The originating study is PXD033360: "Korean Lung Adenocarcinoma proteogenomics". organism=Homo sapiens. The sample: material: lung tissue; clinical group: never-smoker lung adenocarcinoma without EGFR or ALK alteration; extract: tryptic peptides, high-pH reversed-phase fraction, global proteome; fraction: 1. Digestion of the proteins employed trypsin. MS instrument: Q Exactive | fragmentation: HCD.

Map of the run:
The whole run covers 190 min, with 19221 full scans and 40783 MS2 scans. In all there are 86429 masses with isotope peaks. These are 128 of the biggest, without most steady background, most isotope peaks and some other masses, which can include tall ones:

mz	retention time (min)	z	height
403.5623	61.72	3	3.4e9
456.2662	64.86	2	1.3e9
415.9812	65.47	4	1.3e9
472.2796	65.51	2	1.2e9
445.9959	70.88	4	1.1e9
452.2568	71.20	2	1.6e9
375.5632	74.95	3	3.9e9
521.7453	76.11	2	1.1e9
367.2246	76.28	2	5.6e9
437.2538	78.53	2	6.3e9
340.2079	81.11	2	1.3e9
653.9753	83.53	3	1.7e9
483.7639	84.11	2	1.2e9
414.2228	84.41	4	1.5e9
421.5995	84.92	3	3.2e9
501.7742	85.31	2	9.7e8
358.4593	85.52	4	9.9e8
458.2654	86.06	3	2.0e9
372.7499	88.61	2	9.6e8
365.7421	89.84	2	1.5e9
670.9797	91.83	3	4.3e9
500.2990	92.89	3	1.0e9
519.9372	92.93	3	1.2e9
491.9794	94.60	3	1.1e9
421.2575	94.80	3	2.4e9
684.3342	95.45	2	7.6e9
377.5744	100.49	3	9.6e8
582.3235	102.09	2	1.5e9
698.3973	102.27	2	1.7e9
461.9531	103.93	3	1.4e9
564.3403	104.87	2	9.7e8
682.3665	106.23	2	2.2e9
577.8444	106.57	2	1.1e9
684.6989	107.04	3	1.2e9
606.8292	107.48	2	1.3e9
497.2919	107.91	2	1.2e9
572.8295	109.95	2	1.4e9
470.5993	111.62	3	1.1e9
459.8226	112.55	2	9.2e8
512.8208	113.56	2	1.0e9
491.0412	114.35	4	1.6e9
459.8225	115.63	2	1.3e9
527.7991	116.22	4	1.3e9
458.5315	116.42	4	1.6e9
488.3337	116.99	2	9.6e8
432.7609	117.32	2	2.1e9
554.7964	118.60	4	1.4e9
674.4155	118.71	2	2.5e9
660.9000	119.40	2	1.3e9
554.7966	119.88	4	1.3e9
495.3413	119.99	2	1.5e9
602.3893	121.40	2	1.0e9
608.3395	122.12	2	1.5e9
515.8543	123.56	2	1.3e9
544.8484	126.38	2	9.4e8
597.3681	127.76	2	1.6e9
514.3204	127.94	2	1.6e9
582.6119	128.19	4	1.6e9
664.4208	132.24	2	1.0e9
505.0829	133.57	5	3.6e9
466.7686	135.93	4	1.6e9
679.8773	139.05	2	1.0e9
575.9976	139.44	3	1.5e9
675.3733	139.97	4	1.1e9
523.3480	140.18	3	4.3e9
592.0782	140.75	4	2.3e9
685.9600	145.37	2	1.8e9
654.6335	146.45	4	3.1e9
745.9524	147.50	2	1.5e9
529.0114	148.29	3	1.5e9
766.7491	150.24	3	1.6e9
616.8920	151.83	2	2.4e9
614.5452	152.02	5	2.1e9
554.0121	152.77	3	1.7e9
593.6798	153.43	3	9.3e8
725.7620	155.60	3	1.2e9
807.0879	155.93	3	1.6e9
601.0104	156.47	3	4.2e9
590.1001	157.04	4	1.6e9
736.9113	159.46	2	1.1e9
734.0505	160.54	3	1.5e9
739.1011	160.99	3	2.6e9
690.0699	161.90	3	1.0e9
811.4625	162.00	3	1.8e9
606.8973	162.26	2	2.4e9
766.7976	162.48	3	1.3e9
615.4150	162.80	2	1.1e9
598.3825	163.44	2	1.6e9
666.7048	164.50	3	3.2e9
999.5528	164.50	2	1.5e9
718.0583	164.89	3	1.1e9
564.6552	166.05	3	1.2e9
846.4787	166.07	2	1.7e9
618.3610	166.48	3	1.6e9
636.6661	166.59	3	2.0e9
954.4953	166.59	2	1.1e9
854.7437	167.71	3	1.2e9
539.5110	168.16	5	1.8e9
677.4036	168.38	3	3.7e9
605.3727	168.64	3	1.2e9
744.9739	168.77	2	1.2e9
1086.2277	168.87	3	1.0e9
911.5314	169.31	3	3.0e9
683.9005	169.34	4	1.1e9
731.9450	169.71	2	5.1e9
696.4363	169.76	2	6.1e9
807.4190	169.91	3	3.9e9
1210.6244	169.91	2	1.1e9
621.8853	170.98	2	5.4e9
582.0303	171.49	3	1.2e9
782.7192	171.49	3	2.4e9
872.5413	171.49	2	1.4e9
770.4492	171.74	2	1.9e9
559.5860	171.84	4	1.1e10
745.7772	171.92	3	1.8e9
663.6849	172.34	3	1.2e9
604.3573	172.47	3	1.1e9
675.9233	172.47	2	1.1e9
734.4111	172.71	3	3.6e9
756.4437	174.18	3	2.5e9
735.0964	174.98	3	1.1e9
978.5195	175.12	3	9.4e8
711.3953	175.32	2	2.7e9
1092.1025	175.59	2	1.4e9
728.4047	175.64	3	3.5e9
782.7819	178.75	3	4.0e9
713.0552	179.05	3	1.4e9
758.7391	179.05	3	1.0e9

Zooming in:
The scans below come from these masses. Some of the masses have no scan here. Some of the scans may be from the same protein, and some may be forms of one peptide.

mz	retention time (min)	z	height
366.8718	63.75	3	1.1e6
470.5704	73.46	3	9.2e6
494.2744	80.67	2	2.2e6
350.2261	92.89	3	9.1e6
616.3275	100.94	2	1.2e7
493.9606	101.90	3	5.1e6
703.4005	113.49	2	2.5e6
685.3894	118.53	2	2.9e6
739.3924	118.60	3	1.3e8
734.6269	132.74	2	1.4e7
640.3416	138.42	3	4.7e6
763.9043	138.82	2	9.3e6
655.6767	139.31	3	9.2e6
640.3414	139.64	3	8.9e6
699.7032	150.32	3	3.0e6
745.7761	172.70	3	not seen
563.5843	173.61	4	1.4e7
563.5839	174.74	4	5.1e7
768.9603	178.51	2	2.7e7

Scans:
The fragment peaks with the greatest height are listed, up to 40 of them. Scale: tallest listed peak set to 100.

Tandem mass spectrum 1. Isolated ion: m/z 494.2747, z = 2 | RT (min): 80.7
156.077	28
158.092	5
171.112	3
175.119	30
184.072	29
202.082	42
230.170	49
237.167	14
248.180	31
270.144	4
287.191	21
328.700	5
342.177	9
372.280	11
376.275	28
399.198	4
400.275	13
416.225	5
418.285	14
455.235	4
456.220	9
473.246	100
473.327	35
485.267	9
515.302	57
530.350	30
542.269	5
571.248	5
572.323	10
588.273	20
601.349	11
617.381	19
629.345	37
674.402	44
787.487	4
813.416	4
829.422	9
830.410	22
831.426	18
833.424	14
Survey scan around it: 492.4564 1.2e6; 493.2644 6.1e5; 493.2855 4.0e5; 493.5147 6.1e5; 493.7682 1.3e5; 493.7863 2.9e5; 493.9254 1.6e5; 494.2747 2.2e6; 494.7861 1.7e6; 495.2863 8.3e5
Potential peptides: {"[TMT6plex]-GIN[Deamidated]GGPSR": 0.99}
Fragment matches:
ion	m/z
y1	175.119
y4	416.225
y5	473.246
y6	588.273
b1	287.191
b2	400.275
b3	515.302
b4	572.323
b5	629.345
y1-NH3	158.092
y3-NH3	342.177
y4-NH3	399.198
y5-H2O	455.235
y5-NH3	456.220
y6-NH3	571.248
a2	372.280
a5	601.349
precursor-H2O^2	485.267
tag ion	230.170

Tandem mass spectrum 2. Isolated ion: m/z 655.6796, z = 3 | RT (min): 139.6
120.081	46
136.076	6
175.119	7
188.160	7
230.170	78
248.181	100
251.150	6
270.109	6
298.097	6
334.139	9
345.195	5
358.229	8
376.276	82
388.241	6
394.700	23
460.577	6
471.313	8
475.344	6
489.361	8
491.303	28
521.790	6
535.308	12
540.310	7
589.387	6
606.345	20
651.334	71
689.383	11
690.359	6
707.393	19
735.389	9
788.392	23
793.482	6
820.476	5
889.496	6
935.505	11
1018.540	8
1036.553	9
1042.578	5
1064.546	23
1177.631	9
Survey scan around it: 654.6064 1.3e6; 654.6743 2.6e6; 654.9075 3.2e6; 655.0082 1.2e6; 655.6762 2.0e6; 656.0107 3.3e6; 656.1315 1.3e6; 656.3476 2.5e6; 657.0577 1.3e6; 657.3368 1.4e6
Potential peptides: {"[TMT6plex]-GTFATLS[Formyl]ELHC[Carbamidomethyl]DK[TMT6plex]": 0.85}
Fragment matches:
ion	m/z
y1	376.276
y2	491.303
y3	651.334
y4	788.392
y4^2	394.700
b2	388.241
b3	535.308
b4	606.345
b5	707.393
b6	820.476
b7	935.505
b8	1064.546
b9	1177.631
b5-H2O	689.383
a8	1036.553
int(LH)	251.150
int(HC[Carbamidomethyl])	298.097
immonium F	120.081
tag ion	230.170

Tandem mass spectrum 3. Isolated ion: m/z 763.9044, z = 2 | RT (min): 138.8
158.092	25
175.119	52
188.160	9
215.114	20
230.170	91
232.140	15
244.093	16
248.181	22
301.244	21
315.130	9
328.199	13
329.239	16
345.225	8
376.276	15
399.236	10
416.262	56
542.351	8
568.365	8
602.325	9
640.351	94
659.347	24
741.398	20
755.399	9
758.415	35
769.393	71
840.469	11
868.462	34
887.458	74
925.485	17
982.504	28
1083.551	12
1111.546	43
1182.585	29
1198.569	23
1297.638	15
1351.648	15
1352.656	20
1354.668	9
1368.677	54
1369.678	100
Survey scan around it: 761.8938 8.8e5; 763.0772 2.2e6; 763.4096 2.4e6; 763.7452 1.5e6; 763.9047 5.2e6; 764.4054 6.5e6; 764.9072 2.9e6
Potential peptides: {"[TMT6plex]-VN[Ammonia-loss]VDEVGGEALGR": 0.45}
Fragment matches:
ion	m/z
y1	175.119
y2	232.140
y3	345.225
y4	416.262
y6	602.325
y7	659.347
y8	758.415
y9	887.458
y12	1198.569
b1	329.239
b4	640.351
b5	769.393
b6	868.462
b7	925.485
b8	982.504
b9	1111.546
b10	1182.585
y1-NH3	158.092
y2-NH3	215.114
y3-NH3	328.199
y4-NH3	399.236
y11-H2O	1083.551
a1	301.244
a5	741.398
a6	840.469
int(GGE)	244.093
int(GGEA)	315.130
tag ion	230.170

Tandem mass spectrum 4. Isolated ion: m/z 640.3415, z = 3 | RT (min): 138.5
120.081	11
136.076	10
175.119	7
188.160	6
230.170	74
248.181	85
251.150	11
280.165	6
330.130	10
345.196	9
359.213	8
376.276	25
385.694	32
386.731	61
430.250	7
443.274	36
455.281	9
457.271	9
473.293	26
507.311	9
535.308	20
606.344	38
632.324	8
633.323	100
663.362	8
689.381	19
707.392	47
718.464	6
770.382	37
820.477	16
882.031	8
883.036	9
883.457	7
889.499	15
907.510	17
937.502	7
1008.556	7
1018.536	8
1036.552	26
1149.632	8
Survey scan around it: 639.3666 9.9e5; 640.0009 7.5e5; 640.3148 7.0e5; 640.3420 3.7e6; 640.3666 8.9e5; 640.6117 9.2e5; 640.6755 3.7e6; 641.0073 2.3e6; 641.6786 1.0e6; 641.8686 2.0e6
Compared with scan 2, the neutral mass is about 46.01 Da lighter. The peaks in common include that scan's b3, b4, b5, b6 and y1.
Potential peptides: {"[TMT6plex]-GTFATLSELHC[Carbamidomethyl]D[Dehydrated]K[TMT6plex]": 0.90}
Fragment matches:
ion	m/z
y1	376.276
y2	473.293
y3	633.323
y4	770.382
y4^2	385.694
y5	883.457
b3	535.308
b4	606.344
b5	707.392
b6	820.477
b7	907.510
b8	1036.552
b9	1149.632
y2-H2O	455.281
b5-H2O	689.381
b7-H2O	889.499
b8-H2O	1018.536
a3	507.311
a8	1008.556
int(LH)	251.150
immonium F	120.081
tag ion	230.170

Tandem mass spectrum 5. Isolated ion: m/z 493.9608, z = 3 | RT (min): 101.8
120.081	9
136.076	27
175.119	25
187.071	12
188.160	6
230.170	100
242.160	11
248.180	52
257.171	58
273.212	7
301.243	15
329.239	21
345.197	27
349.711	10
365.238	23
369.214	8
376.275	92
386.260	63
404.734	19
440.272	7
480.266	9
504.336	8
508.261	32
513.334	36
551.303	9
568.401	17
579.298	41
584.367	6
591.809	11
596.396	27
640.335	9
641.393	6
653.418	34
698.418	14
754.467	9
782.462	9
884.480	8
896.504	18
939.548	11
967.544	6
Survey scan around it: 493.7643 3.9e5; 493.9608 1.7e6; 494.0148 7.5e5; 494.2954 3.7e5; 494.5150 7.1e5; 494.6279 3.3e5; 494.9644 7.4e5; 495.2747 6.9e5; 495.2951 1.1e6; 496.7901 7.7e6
Potential peptides: {"[TMT6plex]-VGPLGEGGAHK[TMT6plex]": 0.99}
Fragment matches:
ion	m/z
y1	376.275
y2	513.334
y2^2	257.171
y3	584.367
y4	641.393
y5	698.418
y5^2	349.711
y7	884.480
b1	329.239
b2	386.260
b4	596.396
b5	653.418
b6	782.462
b8	896.504
b9	967.544
a1	301.243
a4	568.401
a6	754.467
a9	939.548
int(GE)	187.071
tag ion	230.170

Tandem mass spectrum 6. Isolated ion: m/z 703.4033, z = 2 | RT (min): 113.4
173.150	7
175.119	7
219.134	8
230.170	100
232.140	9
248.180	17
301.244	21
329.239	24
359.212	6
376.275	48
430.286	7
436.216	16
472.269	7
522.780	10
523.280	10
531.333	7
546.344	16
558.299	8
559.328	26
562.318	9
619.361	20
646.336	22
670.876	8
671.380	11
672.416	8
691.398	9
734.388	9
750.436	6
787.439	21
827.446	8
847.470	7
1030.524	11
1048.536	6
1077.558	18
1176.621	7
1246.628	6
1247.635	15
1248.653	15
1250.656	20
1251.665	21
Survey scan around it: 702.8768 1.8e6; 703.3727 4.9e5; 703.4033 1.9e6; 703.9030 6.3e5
Potential peptides: {"[TMT6plex]-VTEIDQDK[TMT6plex]": 0.99}
Fragment matches:
ion	m/z
y1	376.275
y3	619.361
y4	734.388
y5	847.470
y7	1077.558
b1	329.239
b2	430.286
b3	559.328
b4	672.416
b5	787.439
b7	1030.524
a1	301.244
a3	531.333
tag ion	230.170

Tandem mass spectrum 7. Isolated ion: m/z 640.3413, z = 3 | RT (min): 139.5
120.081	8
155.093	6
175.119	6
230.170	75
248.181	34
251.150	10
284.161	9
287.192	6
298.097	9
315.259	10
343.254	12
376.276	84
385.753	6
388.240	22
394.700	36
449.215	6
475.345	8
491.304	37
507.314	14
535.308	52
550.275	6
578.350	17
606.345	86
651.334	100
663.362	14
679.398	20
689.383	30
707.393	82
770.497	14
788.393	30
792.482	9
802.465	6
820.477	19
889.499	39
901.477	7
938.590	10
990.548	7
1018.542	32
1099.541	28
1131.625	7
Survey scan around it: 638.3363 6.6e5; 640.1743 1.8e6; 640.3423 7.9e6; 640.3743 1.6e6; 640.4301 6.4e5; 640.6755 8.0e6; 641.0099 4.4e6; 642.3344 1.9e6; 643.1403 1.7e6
Same precursor as scan 4. A modification may sit on another residue here, which would move the fragments between the two sites. Shared peaks include that scan's b3, b4, b5, b6 and y1.
Potential peptides: {"[TMT6plex]-GTFATLS[Dehydrated]ELHC[Carbamidomethyl]DK[TMT6plex]": 0.70, "[TMT6plex]-GTFATLSE[Dehydrated]LHC[Carbamidomethyl]DK[TMT6plex]": 0.20}
Fragment matches (best match):
ion	m/z
y1	376.276
y2	491.304
y3	651.334
y4	788.393
y4^2	394.700
y5	901.477
y7	1099.541
y7^2	550.275
b1	287.192
b2	388.240
b3	535.308
b4	606.345
b5	707.393
b6	820.477
b7	889.499
b8	1018.542
b9	1131.625
b5-H2O	689.383
b6-H2O	802.465
a3	507.314
a4	578.350
a5	679.398
a6	792.482
a8	990.548
int(LH)	251.150
int(TLS[Dehydrated])	284.161
int(HC[Carbamidomethyl])	298.097
int(S[Dehydrated]ELH)	449.215
immonium F	120.081
tag ion	230.170

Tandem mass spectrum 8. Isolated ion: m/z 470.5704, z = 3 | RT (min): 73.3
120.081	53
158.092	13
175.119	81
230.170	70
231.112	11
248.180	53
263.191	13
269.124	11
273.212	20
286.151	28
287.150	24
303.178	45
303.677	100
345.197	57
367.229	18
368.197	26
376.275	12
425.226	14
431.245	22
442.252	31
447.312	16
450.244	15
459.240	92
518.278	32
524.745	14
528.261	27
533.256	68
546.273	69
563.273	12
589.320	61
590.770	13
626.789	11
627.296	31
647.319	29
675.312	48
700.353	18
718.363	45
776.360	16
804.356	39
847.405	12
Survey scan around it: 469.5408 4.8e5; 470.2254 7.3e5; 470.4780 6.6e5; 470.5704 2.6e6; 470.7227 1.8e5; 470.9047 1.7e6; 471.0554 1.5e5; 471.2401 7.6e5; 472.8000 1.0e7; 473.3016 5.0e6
Potential peptides: {"[TMT6plex]-DNSEEFRQR": 0.99}
Fragment matches:
ion	m/z
y1	175.119
y2	303.178
y4^2	303.677
y5^2	368.197
y8^2	533.256
b1	345.197
b2	459.240
b3	546.273
b4	675.312
b5	804.356
y1-NH3	158.092
y2-NH3	286.151
y3-NH3	442.252
y4-NH3	589.320
y5-NH3	718.363
y6-NH3	847.405
y8-NH3^2	524.745
b3-H2O	528.261
a2	431.245
a3	518.278
a4	647.319
a5	776.360
immonium F	120.081
tag ion	230.170

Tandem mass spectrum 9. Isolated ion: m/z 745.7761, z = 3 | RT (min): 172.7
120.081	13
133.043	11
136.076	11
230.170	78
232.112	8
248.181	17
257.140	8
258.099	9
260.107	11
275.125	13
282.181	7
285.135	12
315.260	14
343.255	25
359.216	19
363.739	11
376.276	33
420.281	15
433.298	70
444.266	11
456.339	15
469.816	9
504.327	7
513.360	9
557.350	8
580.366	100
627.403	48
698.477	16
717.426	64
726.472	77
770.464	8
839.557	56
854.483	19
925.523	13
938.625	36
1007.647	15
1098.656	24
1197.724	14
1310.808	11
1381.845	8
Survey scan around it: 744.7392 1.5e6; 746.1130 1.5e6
Potential peptides: {"[TMT6plex]-LLGNVLVC[Carbamidomethyl]VLAHHFGK[TMT6plex]": 0.99}
Fragment matches:
ion	m/z
y1	376.276
y2	433.298
y3	580.366
y4	717.426
y4^2	359.216
y5	854.483
y6	925.523
b1	343.255
b2	456.339
b3	513.360
b4	627.403
b5	726.472
b6	839.557
b7	938.625
b8	1098.656
b9	1197.724
b10	1310.808
b11	1381.845
a1	315.260
a5	698.477
int(VC[Carbamidomethyl]-CO)	232.112
int(HF-CO)	257.140
int(VC[Carbamidomethyl])	260.107
int(HH)	275.125
int(HF)	285.135
immonium F	120.081
immonium C(cam)	133.043
tag ion	230.170

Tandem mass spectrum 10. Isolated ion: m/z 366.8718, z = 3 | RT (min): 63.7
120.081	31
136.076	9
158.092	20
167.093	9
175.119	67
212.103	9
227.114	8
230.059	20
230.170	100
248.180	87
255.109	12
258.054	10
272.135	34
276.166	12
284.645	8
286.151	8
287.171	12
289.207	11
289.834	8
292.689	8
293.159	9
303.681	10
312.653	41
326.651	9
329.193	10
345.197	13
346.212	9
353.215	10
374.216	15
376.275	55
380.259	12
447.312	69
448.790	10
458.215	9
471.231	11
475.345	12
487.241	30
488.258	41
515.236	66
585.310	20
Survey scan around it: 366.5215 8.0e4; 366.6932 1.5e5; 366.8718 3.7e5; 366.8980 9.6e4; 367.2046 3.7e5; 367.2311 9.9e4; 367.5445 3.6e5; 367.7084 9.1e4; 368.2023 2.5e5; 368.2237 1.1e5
Potential peptides: {"RDWGHAK[TMT6plex]": 0.98}
Fragment matches:
ion	m/z
y1	376.275
y2	447.312
y3^2	292.689
b2	272.135
b3	458.215
b4	515.236
b5^2	326.651
b2-NH3	255.109
a4	487.241
tag ion	230.170

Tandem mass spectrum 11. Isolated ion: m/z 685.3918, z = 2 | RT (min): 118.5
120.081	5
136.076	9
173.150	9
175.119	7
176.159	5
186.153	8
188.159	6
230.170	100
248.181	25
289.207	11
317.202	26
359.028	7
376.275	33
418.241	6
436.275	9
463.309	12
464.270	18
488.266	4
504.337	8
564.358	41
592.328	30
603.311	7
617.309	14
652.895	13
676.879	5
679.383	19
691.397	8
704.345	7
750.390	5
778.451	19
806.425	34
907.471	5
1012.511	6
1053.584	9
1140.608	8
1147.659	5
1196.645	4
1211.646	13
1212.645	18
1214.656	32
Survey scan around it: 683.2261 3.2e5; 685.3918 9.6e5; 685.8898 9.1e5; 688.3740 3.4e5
Potential peptides: {"[TMT6plex]-SFQVDTSK[TMT6plex]": 0.99}
Fragment matches:
ion	m/z
y1	376.275
y2	463.309
y3	564.358
y4	679.383
y5	778.451
y7	1053.584
b1	317.202
b2	464.270
b3	592.328
b4	691.397
b5	806.425
b6	907.471
a1	289.207
a2	436.275
precursor-NH3^2	676.879
immonium F	120.081
tag ion	230.170

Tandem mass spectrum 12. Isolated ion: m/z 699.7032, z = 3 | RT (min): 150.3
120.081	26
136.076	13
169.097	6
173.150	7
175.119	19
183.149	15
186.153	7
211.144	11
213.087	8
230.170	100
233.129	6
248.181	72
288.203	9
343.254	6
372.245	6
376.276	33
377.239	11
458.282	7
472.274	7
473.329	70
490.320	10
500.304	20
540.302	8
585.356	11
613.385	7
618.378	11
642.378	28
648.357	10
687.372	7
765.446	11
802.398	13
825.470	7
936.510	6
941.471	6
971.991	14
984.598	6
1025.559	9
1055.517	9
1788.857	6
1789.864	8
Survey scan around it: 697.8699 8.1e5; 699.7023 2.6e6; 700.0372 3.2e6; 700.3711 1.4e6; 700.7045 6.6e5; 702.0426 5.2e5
Potential peptides: {"[TMT6plex]-FYFDRNPYFQNK[TMT6plex]": 0.99}
Fragment matches:
ion	m/z
y1	376.276
y2	490.320
y3	618.378
y4	765.446
y6	1025.559
y8^2	648.357
b1	377.239
b2	540.302
b3	687.372
b4	802.398
b5-NH3	941.471
b6-NH3	1055.517
immonium F	120.081
immonium Y	136.076
tag ion	230.170

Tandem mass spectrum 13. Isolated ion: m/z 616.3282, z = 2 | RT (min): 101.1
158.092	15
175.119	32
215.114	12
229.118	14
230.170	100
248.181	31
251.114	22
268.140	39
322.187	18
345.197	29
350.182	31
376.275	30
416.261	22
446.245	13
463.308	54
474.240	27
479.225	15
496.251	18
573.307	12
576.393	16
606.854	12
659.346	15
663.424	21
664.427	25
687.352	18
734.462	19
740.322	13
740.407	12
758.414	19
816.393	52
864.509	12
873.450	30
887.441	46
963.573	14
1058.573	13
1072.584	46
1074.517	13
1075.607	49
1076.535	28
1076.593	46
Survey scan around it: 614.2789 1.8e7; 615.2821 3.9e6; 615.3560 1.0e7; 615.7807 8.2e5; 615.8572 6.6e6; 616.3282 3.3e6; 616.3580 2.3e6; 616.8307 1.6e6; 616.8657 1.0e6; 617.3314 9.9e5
Potential peptides: {"[TMT6plex]-DEVGGEALGR": 0.99}
Fragment matches:
ion	m/z
y1	175.119
y4	416.261
y7	659.346
y8	758.414
b1	345.197
b2	474.240
b3	573.307
b5	687.352
b6	816.393
y1-NH3	158.092
y2-NH3	215.114
y8-H2O	740.407
a2	446.245
tag ion	230.170

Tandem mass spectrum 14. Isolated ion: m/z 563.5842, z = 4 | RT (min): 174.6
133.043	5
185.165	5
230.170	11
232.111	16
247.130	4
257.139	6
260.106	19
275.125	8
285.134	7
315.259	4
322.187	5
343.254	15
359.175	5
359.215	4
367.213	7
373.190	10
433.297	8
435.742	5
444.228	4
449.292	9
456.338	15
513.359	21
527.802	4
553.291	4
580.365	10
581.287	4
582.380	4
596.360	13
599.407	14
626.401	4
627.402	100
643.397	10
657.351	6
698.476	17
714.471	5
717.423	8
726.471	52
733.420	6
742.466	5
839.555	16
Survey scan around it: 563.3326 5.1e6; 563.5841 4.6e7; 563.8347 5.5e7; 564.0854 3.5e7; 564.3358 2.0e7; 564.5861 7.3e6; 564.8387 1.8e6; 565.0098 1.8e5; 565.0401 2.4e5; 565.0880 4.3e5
Potential peptides: {"[TMT6plex]-LLGNVLVC[Carbamidomethyl]VLAHH[Oxidation]FGK[TMT6plex]": 0.35, "[TMT6plex]-LLGNVLVC[Carbamidomethyl]VLAH[Oxidation]HFGK[TMT6plex]": 0.35}
Fragment matches (best match):
ion	m/z
y2	433.297
y3	580.365
y4	733.420
y4^2	367.213
y5^2	435.742
y7^2	527.802
y9^2	657.351
b1	343.254
b2	456.338
b3	513.359
b4	627.402
b5	726.471
b6	839.555
a1	315.259
a4	599.407
a5	698.476
int(VC[Carbamidomethyl]-CO)	232.111
int(VC[Carbamidomethyl])	260.106
int(LAH)	322.187
int(VC[Carbamidomethyl]V)	359.175
int(LVC[Carbamidomethyl])	373.190
int(C[Carbamidomethyl]VLA)	444.228
immonium C(cam)	133.043
tag ion	230.170

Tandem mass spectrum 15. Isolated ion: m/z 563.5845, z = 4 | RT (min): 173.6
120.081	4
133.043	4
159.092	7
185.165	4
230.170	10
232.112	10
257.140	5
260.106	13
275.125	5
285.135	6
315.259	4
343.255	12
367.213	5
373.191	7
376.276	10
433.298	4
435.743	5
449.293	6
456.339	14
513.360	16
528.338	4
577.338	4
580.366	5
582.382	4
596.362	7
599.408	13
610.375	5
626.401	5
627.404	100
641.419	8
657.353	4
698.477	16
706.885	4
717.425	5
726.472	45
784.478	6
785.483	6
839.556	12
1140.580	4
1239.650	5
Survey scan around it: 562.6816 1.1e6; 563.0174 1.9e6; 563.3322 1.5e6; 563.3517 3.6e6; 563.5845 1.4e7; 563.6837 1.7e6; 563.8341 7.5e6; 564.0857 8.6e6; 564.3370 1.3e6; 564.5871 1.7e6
Against scan 9, this peptide measures about 16.00 Da heavier. The peaks in common include that scan's b3, b4, b5, b6, y1, y2, y3 and y4.
Potential peptides: {"[TMT6plex]-LLGNVLVC[Carbamidomethyl]VLAH[Oxidation]HFGK[TMT6plex]": 0.60, "[TMT6plex]-LLGNVLVC[Carbamidomethyl]VLAHH[Oxidation]FGK[TMT6plex]": 0.15}
Fragment matches (best match):
ion	m/z
y1	376.276
y2	433.298
y3	580.366
y4	717.425
y5^2	435.743
y8^2	577.338
y9^2	657.353
y10^2	706.885
b1	343.255
b2	456.339
b3	513.360
b4	627.404
b5	726.472
b6	839.556
b4-NH3	610.375
a1	315.259
a4	599.408
a5	698.477
int(VC[Carbamidomethyl]-CO)	232.112
int(HF-CO)	257.140
int(VC[Carbamidomethyl])	260.106
int(HF)	285.135
int(LVC[Carbamidomethyl])	373.191
immonium F	120.081
immonium C(cam)	133.043
tag ion	230.170

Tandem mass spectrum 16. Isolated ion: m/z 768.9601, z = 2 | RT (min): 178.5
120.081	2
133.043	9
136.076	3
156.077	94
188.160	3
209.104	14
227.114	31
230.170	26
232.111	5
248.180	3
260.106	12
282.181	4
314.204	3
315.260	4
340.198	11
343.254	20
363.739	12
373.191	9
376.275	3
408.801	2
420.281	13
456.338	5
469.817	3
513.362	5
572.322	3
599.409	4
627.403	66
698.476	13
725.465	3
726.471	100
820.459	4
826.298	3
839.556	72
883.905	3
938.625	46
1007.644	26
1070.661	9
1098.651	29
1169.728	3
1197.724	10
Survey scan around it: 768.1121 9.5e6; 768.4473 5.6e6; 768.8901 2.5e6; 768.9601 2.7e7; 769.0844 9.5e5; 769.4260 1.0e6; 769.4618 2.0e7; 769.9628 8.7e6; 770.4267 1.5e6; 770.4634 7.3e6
Relative to scan 9, the neutral mass is about 698.40 Da lighter. Shared peaks include that scan's b2, b3, b4, b5, b6, b7, b8 and b9. Moved by the same mass: that scan's y5 to 156.077 (y1 here).
Potential peptides: {"[TMT6plex]-LLGNVLVC[Carbamidomethyl]VLAH": 0.99}
Fragment matches:
ion	m/z
y1	156.077
y2	227.114
y3	340.198
b1	343.254
b2	456.338
b3	513.362
b4	627.403
b5	726.471
b6	839.556
b7	938.625
b8	1098.651
b9	1197.724
y2-H2O	209.104
a1	315.260
a4	599.409
a5	698.476
a8	1070.661
a9	1169.728
int(VC[Carbamidomethyl]-CO)	232.111
int(VC[Carbamidomethyl])	260.106
int(LVC[Carbamidomethyl])	373.191
immonium C(cam)	133.043
tag ion	230.170

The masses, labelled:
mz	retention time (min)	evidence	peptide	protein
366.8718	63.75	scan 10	RDWGHAK[TMT6plex]	GMDS
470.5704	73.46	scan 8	[TMT6plex]-DNSEEFRQR	ATXN2L
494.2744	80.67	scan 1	[TMT6plex]-GIN[Deamidated]GGPSR	ATXN2L
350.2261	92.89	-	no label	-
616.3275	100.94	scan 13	[TMT6plex]-DEVGGEALGR	HBB (or a close relative)
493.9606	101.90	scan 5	[TMT6plex]-VGPLGEGGAHK[TMT6plex]	FLNA (or a close relative)
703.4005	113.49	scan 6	[TMT6plex]-VTEIDQDK[TMT6plex]	FLNA
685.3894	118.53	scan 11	[TMT6plex]-SFQVDTSK[TMT6plex]	FLNA
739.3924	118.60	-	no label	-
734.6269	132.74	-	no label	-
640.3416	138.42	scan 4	[TMT6plex]-GTFATLSELHC[Carbamidomethyl]D[Dehydrated]K[TMT6plex]	HBB (or a close relative)
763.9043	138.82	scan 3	[TMT6plex]-VN[Ammonia-loss]VDEVGGEALGR (only a guess)	HBB (or a close relative), if the peptide is right
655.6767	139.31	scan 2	[TMT6plex]-GTFATLS[Formyl]ELHC[Carbamidomethyl]DK[TMT6plex]	HBB (or a close relative)
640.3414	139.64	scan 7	[TMT6plex]-GTFATLS[Dehydrated]ELHC[Carbamidomethyl]DK[TMT6plex] (site uncertain)	HBB (or a close relative)
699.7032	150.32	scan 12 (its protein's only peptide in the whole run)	[TMT6plex]-FYFDRNPYFQNK[TMT6plex]	TSPYL5 (rests on one peptide)
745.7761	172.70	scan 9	[TMT6plex]-LLGNVLVC[Carbamidomethyl]VLAHHFGK[TMT6plex]	HBB (or a close relative)
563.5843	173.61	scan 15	[TMT6plex]-LLGNVLVC[Carbamidomethyl]VLAH[Oxidation]HFGK[TMT6plex] (uncertain)	HBB (or a close relative), if the peptide is right
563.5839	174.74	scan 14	[TMT6plex]-LLGNVLVC[Carbamidomethyl]VLAHH[Oxidation]FGK[TMT6plex] (only a guess)	HBB (or a close relative), if the peptide is right
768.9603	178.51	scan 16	[TMT6plex]-LLGNVLVC[Carbamidomethyl]VLAH	HBB (or a close relative)

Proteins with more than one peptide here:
- Scans 1 and 8: 2 peptides of Ataxin-2-like protein (ATXN2L, Q8WWM7). These scans cover residues 284-292 and 400-407 of its 1075 residues.
- Scans 2, 4, 7, 9, 13 and 16: 4 peptides of Hemoglobin subunit beta (HBB, P68871). These scans cover residues 22-31, 84-96 and 106-121 of its 147 residues. Scans 3, 14 and 15 may belong here too.
- Scans 5, 6 and 11: 3 peptides of Filamin-A (FLNA, P21333). These scans cover residues 1470-1477, 2230-2240 and 2380-2387 of its 2647 residues. 1 of the peptides could also come from a close relative.